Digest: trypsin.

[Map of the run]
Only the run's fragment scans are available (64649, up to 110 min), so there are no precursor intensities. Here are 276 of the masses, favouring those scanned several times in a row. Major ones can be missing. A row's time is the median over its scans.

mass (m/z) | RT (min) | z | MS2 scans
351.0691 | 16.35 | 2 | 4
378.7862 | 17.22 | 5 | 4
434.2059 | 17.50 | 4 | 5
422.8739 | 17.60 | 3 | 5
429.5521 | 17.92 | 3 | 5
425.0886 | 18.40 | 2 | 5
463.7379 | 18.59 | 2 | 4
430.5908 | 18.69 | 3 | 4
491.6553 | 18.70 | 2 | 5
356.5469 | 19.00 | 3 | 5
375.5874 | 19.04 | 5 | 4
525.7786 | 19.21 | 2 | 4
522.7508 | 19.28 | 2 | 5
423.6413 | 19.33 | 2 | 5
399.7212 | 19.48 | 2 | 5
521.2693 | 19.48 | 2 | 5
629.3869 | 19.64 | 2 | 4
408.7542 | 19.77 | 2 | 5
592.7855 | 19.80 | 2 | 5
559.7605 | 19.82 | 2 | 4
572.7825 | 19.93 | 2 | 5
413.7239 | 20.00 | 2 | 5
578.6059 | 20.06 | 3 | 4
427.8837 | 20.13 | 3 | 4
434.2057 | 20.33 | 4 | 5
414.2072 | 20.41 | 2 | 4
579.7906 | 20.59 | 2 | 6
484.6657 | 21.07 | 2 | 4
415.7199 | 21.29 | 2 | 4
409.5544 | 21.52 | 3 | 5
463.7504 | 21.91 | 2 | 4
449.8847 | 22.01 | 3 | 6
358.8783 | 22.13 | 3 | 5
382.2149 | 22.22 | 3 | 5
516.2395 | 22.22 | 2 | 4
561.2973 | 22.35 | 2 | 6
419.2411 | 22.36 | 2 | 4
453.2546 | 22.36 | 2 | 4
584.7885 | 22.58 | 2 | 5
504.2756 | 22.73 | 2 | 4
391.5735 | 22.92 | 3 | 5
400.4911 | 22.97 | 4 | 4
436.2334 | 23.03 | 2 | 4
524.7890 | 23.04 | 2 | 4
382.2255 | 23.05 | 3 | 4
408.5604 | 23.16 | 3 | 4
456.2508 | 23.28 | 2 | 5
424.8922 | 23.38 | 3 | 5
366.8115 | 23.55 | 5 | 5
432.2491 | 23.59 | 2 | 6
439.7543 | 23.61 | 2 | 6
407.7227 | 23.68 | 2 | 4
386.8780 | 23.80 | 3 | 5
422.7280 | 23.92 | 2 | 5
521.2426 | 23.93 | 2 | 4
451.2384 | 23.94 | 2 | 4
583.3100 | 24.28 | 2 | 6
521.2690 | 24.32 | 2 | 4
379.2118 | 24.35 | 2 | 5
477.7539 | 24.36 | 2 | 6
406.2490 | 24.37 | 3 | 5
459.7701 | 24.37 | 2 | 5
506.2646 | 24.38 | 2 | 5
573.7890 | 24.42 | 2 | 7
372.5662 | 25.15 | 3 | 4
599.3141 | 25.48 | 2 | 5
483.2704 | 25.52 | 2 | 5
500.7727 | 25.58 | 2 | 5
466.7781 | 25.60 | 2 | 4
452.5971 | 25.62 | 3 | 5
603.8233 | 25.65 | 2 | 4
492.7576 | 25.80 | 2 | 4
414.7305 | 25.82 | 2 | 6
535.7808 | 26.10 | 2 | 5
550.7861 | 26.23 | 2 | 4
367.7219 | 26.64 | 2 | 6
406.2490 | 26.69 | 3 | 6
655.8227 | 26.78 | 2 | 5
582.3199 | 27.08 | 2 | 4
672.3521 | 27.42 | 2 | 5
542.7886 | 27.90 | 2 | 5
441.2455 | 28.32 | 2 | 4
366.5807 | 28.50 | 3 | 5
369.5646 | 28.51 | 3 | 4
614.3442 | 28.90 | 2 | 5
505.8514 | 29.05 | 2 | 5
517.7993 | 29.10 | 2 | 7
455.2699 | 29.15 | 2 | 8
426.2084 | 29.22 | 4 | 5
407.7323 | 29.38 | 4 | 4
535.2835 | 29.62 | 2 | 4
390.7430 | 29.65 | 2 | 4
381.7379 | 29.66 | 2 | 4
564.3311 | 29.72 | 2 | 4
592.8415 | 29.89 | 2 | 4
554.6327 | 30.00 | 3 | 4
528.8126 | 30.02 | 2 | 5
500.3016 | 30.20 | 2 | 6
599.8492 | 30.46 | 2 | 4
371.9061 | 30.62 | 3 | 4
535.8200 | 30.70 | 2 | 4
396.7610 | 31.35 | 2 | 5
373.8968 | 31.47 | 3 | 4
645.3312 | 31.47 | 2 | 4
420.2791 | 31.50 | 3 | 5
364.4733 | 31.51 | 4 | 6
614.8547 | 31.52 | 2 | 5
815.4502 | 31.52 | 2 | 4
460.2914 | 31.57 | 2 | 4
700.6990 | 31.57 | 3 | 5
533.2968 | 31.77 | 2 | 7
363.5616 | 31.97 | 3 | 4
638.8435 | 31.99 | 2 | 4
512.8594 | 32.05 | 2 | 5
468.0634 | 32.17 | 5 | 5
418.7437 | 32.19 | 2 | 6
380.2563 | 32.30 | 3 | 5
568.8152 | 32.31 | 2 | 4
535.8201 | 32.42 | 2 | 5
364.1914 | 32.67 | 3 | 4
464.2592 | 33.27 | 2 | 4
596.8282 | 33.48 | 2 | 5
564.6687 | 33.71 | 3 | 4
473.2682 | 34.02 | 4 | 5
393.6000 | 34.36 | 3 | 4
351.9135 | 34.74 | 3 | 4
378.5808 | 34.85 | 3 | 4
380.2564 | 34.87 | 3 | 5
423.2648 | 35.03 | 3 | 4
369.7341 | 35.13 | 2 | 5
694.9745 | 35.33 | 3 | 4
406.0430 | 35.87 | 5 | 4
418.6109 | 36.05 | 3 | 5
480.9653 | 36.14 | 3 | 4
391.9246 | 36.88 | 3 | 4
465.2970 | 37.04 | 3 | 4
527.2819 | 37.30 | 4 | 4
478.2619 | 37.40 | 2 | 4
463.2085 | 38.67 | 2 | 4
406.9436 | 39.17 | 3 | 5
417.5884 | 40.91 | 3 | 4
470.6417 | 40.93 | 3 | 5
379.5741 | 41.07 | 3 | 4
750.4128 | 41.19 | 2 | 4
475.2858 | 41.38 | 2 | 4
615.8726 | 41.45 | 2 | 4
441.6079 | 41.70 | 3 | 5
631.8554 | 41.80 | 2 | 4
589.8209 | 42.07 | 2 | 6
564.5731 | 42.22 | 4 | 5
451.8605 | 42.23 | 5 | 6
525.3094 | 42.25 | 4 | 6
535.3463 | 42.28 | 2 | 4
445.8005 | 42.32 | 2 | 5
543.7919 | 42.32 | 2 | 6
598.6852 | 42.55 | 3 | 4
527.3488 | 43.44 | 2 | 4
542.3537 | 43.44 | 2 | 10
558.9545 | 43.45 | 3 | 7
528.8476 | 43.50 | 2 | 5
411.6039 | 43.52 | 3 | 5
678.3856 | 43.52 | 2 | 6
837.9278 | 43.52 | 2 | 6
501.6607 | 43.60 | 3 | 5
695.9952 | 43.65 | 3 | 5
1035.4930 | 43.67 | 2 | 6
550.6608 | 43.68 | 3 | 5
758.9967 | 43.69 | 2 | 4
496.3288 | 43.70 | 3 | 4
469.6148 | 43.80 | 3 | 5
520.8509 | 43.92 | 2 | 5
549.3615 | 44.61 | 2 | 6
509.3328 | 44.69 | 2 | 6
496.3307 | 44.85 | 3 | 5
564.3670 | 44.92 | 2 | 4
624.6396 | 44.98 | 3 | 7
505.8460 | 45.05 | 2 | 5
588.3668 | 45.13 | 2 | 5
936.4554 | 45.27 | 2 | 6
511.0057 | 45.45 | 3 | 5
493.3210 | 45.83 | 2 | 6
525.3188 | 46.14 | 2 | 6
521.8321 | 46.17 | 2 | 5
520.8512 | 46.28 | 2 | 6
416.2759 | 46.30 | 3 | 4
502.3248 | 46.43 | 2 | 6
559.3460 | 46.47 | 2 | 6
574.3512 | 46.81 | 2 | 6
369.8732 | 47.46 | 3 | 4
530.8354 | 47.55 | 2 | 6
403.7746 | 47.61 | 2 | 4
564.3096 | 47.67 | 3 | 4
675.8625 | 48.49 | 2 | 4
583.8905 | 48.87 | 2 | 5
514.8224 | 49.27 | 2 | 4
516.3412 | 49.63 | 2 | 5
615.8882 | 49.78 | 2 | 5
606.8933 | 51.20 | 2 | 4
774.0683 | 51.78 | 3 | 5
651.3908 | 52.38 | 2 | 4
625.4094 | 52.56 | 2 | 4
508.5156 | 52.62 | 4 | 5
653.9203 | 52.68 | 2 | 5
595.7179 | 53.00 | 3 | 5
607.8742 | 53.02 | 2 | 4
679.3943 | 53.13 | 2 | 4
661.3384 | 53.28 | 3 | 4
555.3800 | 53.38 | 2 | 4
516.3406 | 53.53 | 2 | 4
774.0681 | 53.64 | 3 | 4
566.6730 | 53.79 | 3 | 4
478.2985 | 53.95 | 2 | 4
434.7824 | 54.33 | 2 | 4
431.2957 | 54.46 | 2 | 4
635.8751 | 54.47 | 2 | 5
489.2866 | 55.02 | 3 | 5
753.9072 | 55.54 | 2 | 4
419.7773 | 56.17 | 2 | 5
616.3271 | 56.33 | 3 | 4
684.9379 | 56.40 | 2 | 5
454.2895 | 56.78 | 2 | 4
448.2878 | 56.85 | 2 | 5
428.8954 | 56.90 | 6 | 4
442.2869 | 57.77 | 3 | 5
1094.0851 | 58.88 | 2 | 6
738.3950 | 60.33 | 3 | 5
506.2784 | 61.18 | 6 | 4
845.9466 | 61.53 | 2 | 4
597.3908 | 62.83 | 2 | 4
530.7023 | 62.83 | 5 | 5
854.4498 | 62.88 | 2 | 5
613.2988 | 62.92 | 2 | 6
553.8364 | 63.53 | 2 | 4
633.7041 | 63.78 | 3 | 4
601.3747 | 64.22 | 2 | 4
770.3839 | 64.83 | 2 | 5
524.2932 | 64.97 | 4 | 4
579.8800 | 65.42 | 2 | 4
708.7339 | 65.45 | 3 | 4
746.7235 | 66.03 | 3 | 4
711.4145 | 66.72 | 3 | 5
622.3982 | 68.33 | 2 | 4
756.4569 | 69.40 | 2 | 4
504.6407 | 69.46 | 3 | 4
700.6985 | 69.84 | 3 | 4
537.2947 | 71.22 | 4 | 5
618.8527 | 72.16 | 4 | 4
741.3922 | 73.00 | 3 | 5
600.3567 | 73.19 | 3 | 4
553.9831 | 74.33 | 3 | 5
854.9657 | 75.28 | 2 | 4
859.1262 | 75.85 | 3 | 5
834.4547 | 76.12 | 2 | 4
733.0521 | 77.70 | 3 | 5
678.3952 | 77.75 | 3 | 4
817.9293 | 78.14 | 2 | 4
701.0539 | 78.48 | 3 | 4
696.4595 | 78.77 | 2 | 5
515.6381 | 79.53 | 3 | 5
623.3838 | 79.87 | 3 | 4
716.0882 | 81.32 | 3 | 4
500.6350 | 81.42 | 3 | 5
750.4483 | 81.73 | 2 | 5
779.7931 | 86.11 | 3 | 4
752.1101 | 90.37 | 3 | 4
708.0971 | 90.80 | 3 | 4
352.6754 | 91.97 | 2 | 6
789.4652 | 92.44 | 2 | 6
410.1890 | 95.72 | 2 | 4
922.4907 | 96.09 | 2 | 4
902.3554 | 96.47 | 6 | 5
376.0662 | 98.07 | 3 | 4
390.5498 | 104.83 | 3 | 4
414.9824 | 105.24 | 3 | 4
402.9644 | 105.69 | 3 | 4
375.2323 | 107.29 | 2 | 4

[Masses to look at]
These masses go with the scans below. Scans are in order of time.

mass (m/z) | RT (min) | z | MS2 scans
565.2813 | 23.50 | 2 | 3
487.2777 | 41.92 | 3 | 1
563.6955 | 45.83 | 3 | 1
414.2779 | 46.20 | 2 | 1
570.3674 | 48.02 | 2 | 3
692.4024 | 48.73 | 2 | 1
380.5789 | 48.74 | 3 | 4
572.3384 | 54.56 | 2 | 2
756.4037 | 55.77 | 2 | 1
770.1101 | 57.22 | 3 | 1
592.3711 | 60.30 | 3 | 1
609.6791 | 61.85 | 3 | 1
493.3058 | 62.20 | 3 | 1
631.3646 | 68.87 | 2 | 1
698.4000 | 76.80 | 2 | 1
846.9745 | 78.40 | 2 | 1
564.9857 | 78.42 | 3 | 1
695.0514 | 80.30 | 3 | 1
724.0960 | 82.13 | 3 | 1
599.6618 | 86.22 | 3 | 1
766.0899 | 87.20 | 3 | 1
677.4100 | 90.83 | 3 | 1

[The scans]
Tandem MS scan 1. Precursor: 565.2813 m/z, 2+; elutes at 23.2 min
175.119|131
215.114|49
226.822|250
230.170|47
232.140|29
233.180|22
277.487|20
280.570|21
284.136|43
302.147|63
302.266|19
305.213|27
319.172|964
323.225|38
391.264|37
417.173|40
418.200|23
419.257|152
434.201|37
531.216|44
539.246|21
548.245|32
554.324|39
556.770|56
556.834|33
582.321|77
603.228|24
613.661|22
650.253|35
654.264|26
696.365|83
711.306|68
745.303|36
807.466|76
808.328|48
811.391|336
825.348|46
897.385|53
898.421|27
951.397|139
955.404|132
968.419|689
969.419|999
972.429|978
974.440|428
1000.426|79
What each peak is: 319.172: y3, 811.391: b4, 419.257: b1, 175.119: y1, 696.365: b3, 582.321: b2, 711.306: y6, 302.147: y3-17, 556.770: precursor-17^2, 215.114: y2-17, 531.216: y5-17, 417.173: y4-17, 554.324: a2, 434.201: y4, 391.264: a1, 548.245: y5, 232.140: y2, 305.213: cleaved tag, 898.421: b5
Assignment: (+304.21)-NYNDSGR
Chance of being right: 99%
Close rivals: -

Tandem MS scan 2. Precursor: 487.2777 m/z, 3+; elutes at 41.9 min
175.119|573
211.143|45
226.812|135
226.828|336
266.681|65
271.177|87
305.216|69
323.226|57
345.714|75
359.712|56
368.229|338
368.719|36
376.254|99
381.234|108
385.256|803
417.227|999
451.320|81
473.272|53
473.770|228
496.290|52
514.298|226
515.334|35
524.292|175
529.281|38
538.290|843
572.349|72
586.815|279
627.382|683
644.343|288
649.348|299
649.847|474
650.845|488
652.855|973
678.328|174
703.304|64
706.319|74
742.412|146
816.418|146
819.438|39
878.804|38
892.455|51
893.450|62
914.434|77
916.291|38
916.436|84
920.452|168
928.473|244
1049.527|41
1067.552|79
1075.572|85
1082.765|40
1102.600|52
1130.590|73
What each peak is: 417.227: b5^2, 538.290: b7^2, 385.256: y3, 627.382: y5, 175.119: y1, 368.229: y3-17, 586.815: b8^2, 928.473: y8, 473.770: b6^2, 514.298: y4, 742.412: y6, 816.418: b5-17, 376.254: b1, 271.177: y2-17, 1075.572: b7, 1067.552: y9-17, 572.349: b3-17, 305.216: cleaved tag, 266.681: b2^2, 359.712: b4^2, 496.290: y4-18, 211.143: internal PL, 529.281: b7-18^2
Assignment: (+304.21)-ARGEDIEPLR
Chance of being right: 99%
Close rivals: -

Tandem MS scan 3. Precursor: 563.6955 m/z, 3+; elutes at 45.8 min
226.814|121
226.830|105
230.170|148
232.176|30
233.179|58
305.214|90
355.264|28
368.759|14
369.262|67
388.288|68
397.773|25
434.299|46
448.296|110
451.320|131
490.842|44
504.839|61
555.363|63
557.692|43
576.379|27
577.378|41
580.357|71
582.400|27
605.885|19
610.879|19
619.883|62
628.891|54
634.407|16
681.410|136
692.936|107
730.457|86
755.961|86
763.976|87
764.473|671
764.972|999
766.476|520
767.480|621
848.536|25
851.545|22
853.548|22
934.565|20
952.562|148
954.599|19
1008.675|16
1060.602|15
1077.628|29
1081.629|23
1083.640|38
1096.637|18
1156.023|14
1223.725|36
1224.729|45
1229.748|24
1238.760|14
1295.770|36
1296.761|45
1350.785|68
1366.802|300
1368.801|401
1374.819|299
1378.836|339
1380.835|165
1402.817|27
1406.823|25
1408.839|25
What each peak is: 952.562: y6, 681.410: y3, 451.320: y1, 448.296: b3^2, 305.214: cleaved tag, 580.357: y2, 369.262: b1^2, 555.363: b5^2, 619.883: b6^2, 504.839: b4^2, 557.692: precursor-18^3, 397.773: b2^2, 610.879: b6-18^2, 1008.675: b4, 1238.760: b6
Assignment: (+304.21)-K(+304.21)GTLTEK(+304.21)
Chance of being right: 90%
Close rivals: -

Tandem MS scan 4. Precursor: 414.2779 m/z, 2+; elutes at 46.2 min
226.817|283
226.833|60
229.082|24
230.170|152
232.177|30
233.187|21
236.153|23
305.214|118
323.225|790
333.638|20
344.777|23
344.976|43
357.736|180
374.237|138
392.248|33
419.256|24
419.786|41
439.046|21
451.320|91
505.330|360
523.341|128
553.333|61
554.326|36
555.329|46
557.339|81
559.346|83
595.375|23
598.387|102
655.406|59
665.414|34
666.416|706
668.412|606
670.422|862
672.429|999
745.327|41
What each peak is: nothing assigned
Assignment: unassigned

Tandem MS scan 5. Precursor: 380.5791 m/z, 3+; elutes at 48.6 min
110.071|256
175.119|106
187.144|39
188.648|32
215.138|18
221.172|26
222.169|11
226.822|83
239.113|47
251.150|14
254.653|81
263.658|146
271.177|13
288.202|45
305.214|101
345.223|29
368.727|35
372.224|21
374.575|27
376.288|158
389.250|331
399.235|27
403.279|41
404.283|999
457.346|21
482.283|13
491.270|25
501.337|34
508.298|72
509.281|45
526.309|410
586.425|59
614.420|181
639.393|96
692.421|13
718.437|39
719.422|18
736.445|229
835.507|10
What each peak is: 404.283: b1, 526.309: y4, 389.250: y3, 110.071: imm. H, 736.445: y6, 614.420: b3, 376.288: a1, 263.658: y4^2, 175.119: y1, 305.214: cleaved tag, 639.393: y5, 254.653: y4-18^2, 508.298: y4-18, 586.425: a3, 239.113: internal HT, 509.281: y4-17, 288.202: y2, 187.144: internal TL-28, 718.437: y6-18, 368.727: y6^2, 501.337: b2, 374.575: precursor-18^3, 372.224: y3-17, 719.422: y6-17, 215.138: internal TL, 251.150: internal LH, 271.177: y2-17
Assignment: (+304.21)-VPLHTLR
Chance of being right: 99%
Close rivals: -

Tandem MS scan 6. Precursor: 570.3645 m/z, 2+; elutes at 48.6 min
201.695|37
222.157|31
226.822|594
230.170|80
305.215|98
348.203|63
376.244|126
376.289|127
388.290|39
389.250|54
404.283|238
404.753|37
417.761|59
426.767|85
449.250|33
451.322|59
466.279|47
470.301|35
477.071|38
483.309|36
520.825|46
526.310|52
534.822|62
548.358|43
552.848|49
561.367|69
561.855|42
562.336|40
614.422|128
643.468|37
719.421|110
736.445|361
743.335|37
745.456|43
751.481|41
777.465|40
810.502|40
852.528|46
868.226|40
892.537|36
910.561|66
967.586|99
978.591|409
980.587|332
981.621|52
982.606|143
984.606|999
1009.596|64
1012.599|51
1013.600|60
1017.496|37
The same neutral mass as scan 5, at another charge and at about the same time. Shared peaks include that scan's b1, b3, y3, y4 and y6.
What each peak is: 736.445: y6, 404.283: b1, 614.422: b3, 376.289: a1, 376.244: b4^2, 719.421: y6-17, 305.215: cleaved tag, 426.767: b5^2, 348.203: internal PLH, 417.761: b5-18^2, 389.250: y3, 526.310: y4, 852.528: b5, 561.855: precursor-17^2, 751.481: b4, 562.336: internal PLHTL, 483.309: b6^2, 449.250: internal PLHT
Assignment: (+304.21)-VPLHTLR
Chance of being right: 90%
Close rivals: -

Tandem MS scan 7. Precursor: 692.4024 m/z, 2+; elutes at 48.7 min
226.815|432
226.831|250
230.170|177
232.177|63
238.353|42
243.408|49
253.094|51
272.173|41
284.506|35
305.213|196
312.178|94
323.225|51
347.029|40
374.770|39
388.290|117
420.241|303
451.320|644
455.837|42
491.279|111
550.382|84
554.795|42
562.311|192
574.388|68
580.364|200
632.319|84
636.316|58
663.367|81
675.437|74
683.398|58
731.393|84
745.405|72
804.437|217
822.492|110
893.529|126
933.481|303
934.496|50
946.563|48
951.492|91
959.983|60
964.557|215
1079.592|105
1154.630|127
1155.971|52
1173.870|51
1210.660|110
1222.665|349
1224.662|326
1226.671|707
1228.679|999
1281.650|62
What each peak is: 451.320: y1, 420.241: b1, 933.481: b6, 804.437: b5, 964.557: y6, 580.364: y2, 305.213: cleaved tag, 562.311: b3, 893.529: y5, 491.279: b2, 822.492: y4, 675.437: y3-18, 683.398: precursor-18^2, 946.563: y6-18
Assignment: (+304.21)-DAAELEK(+304.21)
Chance of being right: 99%
Close rivals: -

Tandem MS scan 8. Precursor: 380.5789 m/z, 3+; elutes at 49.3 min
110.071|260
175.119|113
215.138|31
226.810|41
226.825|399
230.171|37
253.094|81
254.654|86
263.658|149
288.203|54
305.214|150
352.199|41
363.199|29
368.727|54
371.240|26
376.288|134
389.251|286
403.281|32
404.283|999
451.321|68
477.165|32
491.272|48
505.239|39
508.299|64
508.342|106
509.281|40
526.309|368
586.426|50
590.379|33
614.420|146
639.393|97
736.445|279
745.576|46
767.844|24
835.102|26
The same neutral mass as scan 6, in a different charge state. The peaks in common include that scan's b1, b3, y3, y4 and y6.
What each peak is: 404.283: b1, 526.309: y4, 389.251: y3, 736.445: y6, 110.071: imm. H, 305.214: cleaved tag, 263.658: y4^2, 614.420: b3, 376.288: a1, 175.119: y1, 639.393: y5, 254.654: y4-18^2, 508.299: y4-18, 288.203: y2, 368.727: y6^2, 586.426: a3, 352.199: internal LHT, 509.281: y4-17, 215.138: internal TL, 371.240: y3-18
Assignment: (+304.21)-VPLHTLR
Chance of being right: 99%
Close rivals: -

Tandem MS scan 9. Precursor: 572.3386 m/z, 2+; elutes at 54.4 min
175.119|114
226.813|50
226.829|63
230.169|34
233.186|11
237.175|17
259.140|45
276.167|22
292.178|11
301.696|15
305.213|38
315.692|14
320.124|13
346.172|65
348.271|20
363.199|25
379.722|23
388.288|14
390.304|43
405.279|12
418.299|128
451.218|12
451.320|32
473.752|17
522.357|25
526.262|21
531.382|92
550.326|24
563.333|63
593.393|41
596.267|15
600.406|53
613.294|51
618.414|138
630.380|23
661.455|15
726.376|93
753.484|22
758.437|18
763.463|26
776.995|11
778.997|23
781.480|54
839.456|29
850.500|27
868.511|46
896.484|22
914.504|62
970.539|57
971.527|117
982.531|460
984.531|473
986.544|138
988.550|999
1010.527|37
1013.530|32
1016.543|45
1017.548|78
What each peak is: 618.414: b3, 418.299: b1, 175.119: y1, 726.376: y6, 531.382: b2, 346.172: y3-17, 563.333: precursor-18^2, 781.480: b4, 600.406: b3-18, 613.294: y5, 868.511: b5, 259.140: y2-17, 390.304: a1, 305.213: cleaved tag, 850.500: b5-18, 763.463: b4-18, 363.199: y3, 276.167: y2, 753.484: a4, 526.262: y4, 596.267: y5-17, 451.218: internal ISYS
Assignment: (+304.21)-LISYSTR
Chance of being right: 99%
Close rivals: -

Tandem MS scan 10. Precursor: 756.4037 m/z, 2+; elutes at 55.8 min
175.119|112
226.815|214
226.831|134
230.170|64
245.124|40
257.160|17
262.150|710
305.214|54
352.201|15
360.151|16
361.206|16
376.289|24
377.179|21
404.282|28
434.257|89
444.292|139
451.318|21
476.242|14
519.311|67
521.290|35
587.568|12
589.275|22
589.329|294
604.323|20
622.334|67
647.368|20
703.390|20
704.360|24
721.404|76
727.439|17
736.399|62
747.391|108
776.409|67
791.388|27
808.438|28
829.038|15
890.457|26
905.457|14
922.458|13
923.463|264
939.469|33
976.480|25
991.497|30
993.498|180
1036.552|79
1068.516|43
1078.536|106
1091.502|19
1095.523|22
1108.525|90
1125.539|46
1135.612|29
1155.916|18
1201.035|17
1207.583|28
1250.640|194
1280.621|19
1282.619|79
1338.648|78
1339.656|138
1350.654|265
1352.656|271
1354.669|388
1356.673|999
What each peak is: 993.498: y8, 444.292: y4, 175.119: y1, 747.391: precursor-18^2, 1108.525: y9, 519.311: b2, 776.409: b4, 736.399: y6, 305.214: cleaved tag, 1125.539: b7, 1068.516: b6, 939.469: b5, 404.282: b1, 976.480: y8-17, 376.289: a1, 647.368: b3, 1091.502: y9-17, 257.160: y2-17
Assignment: (+304.21)-VDQEYEGIVR
Chance of being right: 98%
Close rivals: -
Likely interfering peptide: (+304.21)-ESTVSDIVDSR (2+, m/z 756.40): 262.150: y2, 377.179: y3, 476.242: y4, 521.290: b2, 589.329: y5, 622.334: b3, 704.360: y6, 721.404: b4, 791.388: y7, 808.438: b5, 890.457: y8, 923.463: b6, 991.497: y9, 1036.552: b7, 1078.536: y10, 1135.612: b8, 1250.640: b9

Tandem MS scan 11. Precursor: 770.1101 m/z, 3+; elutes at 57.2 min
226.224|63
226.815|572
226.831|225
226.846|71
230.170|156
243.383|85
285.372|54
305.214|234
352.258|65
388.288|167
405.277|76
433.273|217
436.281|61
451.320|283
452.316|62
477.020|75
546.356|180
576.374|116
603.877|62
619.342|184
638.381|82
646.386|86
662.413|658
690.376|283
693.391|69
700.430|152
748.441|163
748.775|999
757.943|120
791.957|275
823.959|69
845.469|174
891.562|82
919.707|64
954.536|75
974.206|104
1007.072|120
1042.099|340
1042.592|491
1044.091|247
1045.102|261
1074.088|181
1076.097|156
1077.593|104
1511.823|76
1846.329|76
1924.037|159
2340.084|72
What each peak is: 748.775: precursor-64^3, 662.413: y3, 451.320: y1, 305.214: cleaved tag, 433.273: b1, 546.356: b2, 845.469: b5-64, 700.430: y7^2, 757.943: y8^2, 576.374: y5^2, 405.277: a1, 693.391: b3, 823.959: b9^2
Assignment: (+304.21)-QLM(+15.99)TDFTGK(+304.21)PNK(+304.21)
Chance of being right: 99%
Close rivals: -

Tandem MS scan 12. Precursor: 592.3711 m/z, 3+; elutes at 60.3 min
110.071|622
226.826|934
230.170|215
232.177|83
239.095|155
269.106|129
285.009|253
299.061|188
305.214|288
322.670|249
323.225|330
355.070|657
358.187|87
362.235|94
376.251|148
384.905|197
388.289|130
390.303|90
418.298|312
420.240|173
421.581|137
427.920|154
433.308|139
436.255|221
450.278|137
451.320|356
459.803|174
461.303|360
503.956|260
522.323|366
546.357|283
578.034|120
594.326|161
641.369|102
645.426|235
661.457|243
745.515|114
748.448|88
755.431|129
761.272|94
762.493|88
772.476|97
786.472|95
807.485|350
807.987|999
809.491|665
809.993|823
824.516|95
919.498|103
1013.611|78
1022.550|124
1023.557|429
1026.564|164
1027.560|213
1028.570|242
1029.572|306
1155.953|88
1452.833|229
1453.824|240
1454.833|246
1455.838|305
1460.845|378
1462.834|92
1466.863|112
What each peak is: 451.320: y1, 418.298: b1, 305.214: cleaved tag, 546.357: b2, 661.457: y3, 645.426: b3, 459.803: y5^2, 433.308: y1-18, 390.303: a1, 1013.611: b6
Assignment: (+304.21)-IQVPDRTPLK(+304.21)
Chance of being right: 90%
Close rivals: -

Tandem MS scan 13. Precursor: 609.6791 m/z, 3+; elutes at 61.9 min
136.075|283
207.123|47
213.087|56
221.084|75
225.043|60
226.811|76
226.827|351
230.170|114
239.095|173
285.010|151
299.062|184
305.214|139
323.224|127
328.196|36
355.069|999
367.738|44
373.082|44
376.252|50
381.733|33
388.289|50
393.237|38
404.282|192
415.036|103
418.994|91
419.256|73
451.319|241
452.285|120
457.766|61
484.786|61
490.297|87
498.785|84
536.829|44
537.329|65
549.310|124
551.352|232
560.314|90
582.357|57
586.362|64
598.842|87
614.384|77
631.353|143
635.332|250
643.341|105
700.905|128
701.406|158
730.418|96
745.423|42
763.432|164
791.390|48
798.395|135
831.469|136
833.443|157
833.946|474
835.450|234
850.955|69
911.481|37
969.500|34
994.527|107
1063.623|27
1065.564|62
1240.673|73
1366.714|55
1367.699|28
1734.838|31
What each peak is: 136.075: imm. Y, 631.353: y6, 305.214: cleaved tag, 831.469: y8, 549.310: b7^2, 994.527: y9, 730.418: y7, 560.314: y5, 598.842: b8^2, 498.785: b6^2, 1065.564: y10, 1366.714: y13, 328.196: y3-17, 381.733: b4^2
Assignment: (+304.21)-RGMLAYTVASQGLR
Chance of being right: 99%
Close rivals: -

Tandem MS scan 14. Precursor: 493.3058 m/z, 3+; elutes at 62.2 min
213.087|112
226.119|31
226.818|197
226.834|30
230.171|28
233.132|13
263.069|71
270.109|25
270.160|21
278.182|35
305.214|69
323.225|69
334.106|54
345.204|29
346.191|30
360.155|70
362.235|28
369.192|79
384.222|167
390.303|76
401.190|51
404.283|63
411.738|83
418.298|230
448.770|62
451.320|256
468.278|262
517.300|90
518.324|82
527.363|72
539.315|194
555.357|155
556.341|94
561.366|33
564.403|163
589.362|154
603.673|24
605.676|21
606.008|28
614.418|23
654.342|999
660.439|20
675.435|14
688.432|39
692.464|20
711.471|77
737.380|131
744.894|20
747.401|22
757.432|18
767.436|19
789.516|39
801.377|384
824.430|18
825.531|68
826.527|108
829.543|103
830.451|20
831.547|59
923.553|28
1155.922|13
What each peak is: 451.320: y1, 418.298: b1, 384.222: b4^2, 564.403: y2, 555.357: b2, 711.471: y3, 390.303: a1, 527.363: a2, 360.155: internal PDF, 305.214: cleaved tag, 278.182: b2^2, 923.553: y5, 767.436: b4
Assignment: (+304.21)-IHPDFIK(+304.21)
Chance of being right: 85%
Close rivals: (+304.21)-IHPDFLK(+304.21) (10%)

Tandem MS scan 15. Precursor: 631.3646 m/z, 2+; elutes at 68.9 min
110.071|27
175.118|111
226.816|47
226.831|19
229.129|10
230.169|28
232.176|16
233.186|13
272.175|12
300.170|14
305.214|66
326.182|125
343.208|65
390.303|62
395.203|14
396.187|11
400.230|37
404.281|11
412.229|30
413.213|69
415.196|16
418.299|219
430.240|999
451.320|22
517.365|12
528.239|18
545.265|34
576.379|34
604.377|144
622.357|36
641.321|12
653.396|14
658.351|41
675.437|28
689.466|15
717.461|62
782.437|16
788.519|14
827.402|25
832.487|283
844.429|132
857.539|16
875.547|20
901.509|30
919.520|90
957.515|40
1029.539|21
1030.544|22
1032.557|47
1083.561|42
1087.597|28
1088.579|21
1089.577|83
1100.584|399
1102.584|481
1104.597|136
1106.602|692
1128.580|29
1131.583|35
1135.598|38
What each peak is: 430.240: y4, 832.487: b4, 418.299: b1, 604.377: b2, 844.429: y7, 326.182: y3-17, 175.118: y1, 919.520: b5, 413.213: y4-17, 305.214: cleaved tag, 343.208: y3, 717.461: b3, 390.303: a1, 658.351: y6, 622.357: precursor-18^2, 545.265: y5, 576.379: a2, 901.509: b5-18, 412.229: y4-18, 827.402: y7-17, 528.239: y5-17, 415.196: internal WID, 689.466: a3, 300.170: internal WI, 641.321: y6-17, 272.175: internal WI-28, 229.129: y2-17
Assignment: (+304.21)-LWIDSPAR
Chance of being right: 99%
Close rivals: -

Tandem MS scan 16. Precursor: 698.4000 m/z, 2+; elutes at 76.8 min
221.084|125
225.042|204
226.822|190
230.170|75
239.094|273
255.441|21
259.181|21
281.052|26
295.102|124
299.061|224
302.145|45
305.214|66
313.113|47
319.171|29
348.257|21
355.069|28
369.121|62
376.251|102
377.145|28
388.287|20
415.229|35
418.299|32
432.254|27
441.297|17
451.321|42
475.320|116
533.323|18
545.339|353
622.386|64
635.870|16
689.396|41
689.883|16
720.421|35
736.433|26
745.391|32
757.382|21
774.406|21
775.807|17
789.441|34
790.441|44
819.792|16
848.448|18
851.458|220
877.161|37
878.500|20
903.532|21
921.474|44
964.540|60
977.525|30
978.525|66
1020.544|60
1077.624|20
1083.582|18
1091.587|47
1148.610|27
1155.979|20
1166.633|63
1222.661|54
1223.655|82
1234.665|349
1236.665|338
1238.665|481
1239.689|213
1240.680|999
What each peak is: 545.339: y5, 851.458: b5, 475.320: b2, 376.251: b1, 305.214: cleaved tag, 622.386: b3, 1020.544: y9, 964.540: b6, 302.145: y3-17, 921.474: y8, 689.396: precursor-18^2, 415.229: y4-17, 319.171: y3, 377.145: internal FND, 432.254: y4, 736.433: b4, 348.257: a1, 757.382: y7-17, 774.406: y7, 1077.624: b7, 689.883: precursor-17^2
Assignment: (+304.21)-AVFNDILGSR
Chance of being right: 99%
Close rivals: -

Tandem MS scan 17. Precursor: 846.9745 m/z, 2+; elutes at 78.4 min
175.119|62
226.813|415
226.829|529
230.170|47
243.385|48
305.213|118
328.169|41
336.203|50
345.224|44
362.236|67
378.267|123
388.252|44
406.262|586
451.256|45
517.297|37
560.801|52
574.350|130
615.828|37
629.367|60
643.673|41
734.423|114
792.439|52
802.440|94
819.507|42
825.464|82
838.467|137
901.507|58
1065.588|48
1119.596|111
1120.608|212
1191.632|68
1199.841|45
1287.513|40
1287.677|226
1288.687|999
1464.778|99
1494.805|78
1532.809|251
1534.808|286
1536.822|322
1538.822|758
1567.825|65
What each peak is: 406.262: b1, 1287.677: y12, 838.467: precursor-17^2, 574.350: b3, 378.267: a1, 305.213: cleaved tag, 1119.596: y10, 802.440: b5, 175.119: y1, 629.367: y6, 901.507: b6, 792.439: y7, 345.224: y3, 328.169: internal PMV
Assignment: (+304.21)-TPAPMVYIGNLGR
Chance of being right: 99%
Close rivals: -

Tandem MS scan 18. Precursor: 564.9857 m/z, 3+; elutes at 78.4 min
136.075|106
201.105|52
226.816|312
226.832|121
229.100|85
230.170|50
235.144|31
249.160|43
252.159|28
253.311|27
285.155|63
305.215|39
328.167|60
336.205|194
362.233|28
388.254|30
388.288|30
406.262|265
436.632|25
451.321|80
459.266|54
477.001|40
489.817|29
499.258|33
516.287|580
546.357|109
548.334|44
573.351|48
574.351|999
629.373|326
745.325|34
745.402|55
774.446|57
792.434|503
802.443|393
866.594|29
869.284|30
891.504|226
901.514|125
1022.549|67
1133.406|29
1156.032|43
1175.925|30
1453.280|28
Same neutral mass as scan 17, in a different charge state and at about the same time. Recurring here: that scan's b1, b3, b5, b6, y6 and y7.
What each peak is: 574.351: b3, 516.287: y5, 792.434: y7, 802.443: b5, 629.373: y6, 406.262: b1, 891.504: y8, 901.514: b6, 546.357: a3, 136.075: imm. Y, 229.100: internal PM, 1022.549: y9, 285.155: internal IGN, 328.167: internal PMV, 774.446: a5, 459.266: y4, 201.105: internal PM-28, 305.215: cleaved tag, 499.258: y5-17
Assignment: (+304.21)-TPAPMVYIGNLGR
Chance of being right: 99%
Close rivals: -

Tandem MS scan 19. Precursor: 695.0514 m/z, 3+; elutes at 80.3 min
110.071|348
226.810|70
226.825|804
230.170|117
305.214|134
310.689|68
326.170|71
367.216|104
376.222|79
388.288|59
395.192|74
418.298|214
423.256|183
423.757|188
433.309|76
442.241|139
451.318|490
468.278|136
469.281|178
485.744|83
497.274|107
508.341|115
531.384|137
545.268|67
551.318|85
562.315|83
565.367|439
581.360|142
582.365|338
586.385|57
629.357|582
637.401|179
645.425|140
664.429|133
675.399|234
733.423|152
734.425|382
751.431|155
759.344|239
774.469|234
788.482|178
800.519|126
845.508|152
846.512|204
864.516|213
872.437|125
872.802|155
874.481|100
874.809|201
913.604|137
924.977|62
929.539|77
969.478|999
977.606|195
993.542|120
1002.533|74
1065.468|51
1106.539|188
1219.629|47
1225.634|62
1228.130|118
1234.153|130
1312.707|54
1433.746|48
What each peak is: 969.478: y9, 110.071: imm. H, 759.344: y7, 864.516: b5, 846.512: b5-18, 977.606: b6, 1106.539: y10, 751.431: b4, 733.423: b4-18, 442.241: y4, 913.604: b6-64, 305.214: cleaved tag, 800.519: b5-64, 872.437: y8, 551.318: b2, 586.385: b3-64, 1433.746: y13, 1219.629: y11
Assignment: (+304.21)-M(+15.99)VVTLIHPIAMDD(-18.01)GLR
Chance of being right: 80%
Close rivals: -

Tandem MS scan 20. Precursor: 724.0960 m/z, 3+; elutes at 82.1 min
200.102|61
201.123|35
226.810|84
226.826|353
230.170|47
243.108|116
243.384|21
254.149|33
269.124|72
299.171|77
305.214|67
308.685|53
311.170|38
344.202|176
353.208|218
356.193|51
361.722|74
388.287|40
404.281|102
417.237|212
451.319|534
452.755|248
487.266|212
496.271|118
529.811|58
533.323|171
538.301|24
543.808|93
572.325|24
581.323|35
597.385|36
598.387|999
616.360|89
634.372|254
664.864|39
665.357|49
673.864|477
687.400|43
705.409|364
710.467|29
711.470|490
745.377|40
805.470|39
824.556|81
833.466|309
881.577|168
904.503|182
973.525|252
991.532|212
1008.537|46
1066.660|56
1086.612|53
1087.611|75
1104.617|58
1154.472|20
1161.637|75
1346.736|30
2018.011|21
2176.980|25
What each peak is: 598.387: y2, 451.319: y1, 711.470: y3, 705.409: b4, 833.466: b5, 634.372: b3, 973.525: b7-18, 991.532: b7, 904.503: b6, 533.323: b2, 881.577: y5, 243.108: internal GQG, 404.281: b1, 616.360: b3-18, 824.556: y4, 299.171: internal LGQ, 1161.637: b9, 305.214: cleaved tag, 200.102: internal AQ, 1104.617: b8, 1066.660: y7, 1086.612: b8-18, 356.193: internal LGQG, 687.400: b4-18, 805.470: a5, 201.123: internal SL
Assignment: (+304.21)-VETAQASLGQGLIFK(+304.21)
Chance of being right: 99%
Close rivals: -

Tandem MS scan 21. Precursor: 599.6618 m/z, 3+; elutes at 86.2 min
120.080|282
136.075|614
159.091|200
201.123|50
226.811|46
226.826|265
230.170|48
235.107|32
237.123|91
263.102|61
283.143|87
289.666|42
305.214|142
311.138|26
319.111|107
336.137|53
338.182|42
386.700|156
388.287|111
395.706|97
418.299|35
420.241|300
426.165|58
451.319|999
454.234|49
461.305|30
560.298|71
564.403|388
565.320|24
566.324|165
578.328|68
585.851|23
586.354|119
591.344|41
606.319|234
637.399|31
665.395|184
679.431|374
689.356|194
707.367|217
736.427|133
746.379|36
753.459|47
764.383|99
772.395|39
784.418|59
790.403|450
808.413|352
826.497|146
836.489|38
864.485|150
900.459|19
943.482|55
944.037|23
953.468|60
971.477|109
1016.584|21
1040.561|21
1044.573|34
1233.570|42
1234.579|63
What each peak is: 451.319: y1, 136.075: imm. Y, 790.403: b4-18, 564.403: y2, 679.431: y3, 808.413: b4, 420.241: b1, 120.080: imm. F, 606.319: b2, 707.367: b3, 159.091: imm. W, 689.356: b3-18, 826.497: y4, 305.214: cleaved tag, 971.477: b5, 283.143: internal YF-28, 578.328: a2, 1234.579: b7 M+1, 263.102: internal FD, 953.468: b5-18, 426.165: internal YFD, 943.482: a5, 1233.570: b7, 235.107: internal FD-28, 311.138: internal YF
Assignment: (+304.21)-DWTTYFDIK(+304.21)
Chance of being right: 99%
Close rivals: -

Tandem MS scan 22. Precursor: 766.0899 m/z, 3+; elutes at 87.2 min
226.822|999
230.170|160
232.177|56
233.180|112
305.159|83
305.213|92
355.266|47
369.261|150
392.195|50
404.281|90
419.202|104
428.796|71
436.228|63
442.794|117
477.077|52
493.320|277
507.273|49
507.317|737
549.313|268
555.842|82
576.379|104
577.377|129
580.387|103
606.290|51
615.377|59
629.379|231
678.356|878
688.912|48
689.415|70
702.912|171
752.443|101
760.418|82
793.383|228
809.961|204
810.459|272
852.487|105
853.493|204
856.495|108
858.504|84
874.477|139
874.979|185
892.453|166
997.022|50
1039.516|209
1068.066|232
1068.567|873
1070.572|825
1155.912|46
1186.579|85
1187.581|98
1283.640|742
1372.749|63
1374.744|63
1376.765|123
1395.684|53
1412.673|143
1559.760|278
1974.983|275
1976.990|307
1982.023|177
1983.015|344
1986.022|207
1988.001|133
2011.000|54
What each peak is: 678.356: y5, 1283.640: y10, 507.317: b3^2, 1559.760: y12, 810.459: b8^2 M+1, 549.313: y4, 629.379: b5^2, 793.383: y6, 1039.516: y8, 809.961: b8^2, 874.979: b9^2 M+1, 702.912: b6^2, 892.453: y7, 369.261: b1^2, 1412.673: y11, 874.477: b9^2, 442.794: b2^2, 419.202: y3-17, 752.443: b7^2, 1187.581: y9 M+1, 305.213: cleaved tag, 1186.579: y9, 305.159: y2-17, 760.418: precursor-17^3, 555.842: b4^2, 436.228: y3, 606.290: internal PFFVD, 392.195: internal PFF
Assignment: (+304.21)-K(+304.21)FEPFFVDELNFR
Chance of being right: 99%
Close rivals: -

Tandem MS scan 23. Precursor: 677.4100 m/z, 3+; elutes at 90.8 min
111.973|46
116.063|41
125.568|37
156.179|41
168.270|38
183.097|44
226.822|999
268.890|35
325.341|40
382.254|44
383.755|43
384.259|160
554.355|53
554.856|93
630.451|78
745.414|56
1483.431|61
What each peak is: nothing assigned
Assignment: unidentified

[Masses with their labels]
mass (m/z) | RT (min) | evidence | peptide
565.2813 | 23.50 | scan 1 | (+304.21)-NYNDSGR
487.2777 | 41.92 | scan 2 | (+304.21)-ARGEDIEPLR
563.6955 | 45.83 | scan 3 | (+304.21)-K(+304.21)GTLTEK(+304.21)
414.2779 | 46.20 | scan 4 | no label
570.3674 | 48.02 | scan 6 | (+304.21)-VPLHTLR
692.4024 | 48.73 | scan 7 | (+304.21)-DAAELEK(+304.21)
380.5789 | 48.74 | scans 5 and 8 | (+304.21)-VPLHTLR
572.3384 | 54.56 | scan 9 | (+304.21)-LISYSTR
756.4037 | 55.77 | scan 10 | (+304.21)-VDQEYEGIVR
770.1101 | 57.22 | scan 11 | (+304.21)-QLM(+15.99)TDFTGK(+304.21)PNK(+304.21)
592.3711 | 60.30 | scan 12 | (+304.21)-IQVPDRTPLK(+304.21)
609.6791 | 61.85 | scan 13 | (+304.21)-RGMLAYTVASQGLR
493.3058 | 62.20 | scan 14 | (+304.21)-IHPDFIK(+304.21)
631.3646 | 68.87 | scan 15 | (+304.21)-LWIDSPAR
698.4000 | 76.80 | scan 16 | (+304.21)-AVFNDILGSR
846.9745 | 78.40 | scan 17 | (+304.21)-TPAPMVYIGNLGR
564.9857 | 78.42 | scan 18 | (+304.21)-TPAPMVYIGNLGR
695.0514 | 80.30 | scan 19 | (+304.21)-M(+15.99)VVTLIHPIAMDD(-18.01)GLR (uncertain)
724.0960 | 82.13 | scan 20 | (+304.21)-VETAQASLGQGLIFK(+304.21)
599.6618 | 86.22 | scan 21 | (+304.21)-DWTTYFDIK(+304.21)
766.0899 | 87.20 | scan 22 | (+304.21)-K(+304.21)FEPFFVDELNFR
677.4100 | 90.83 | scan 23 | no label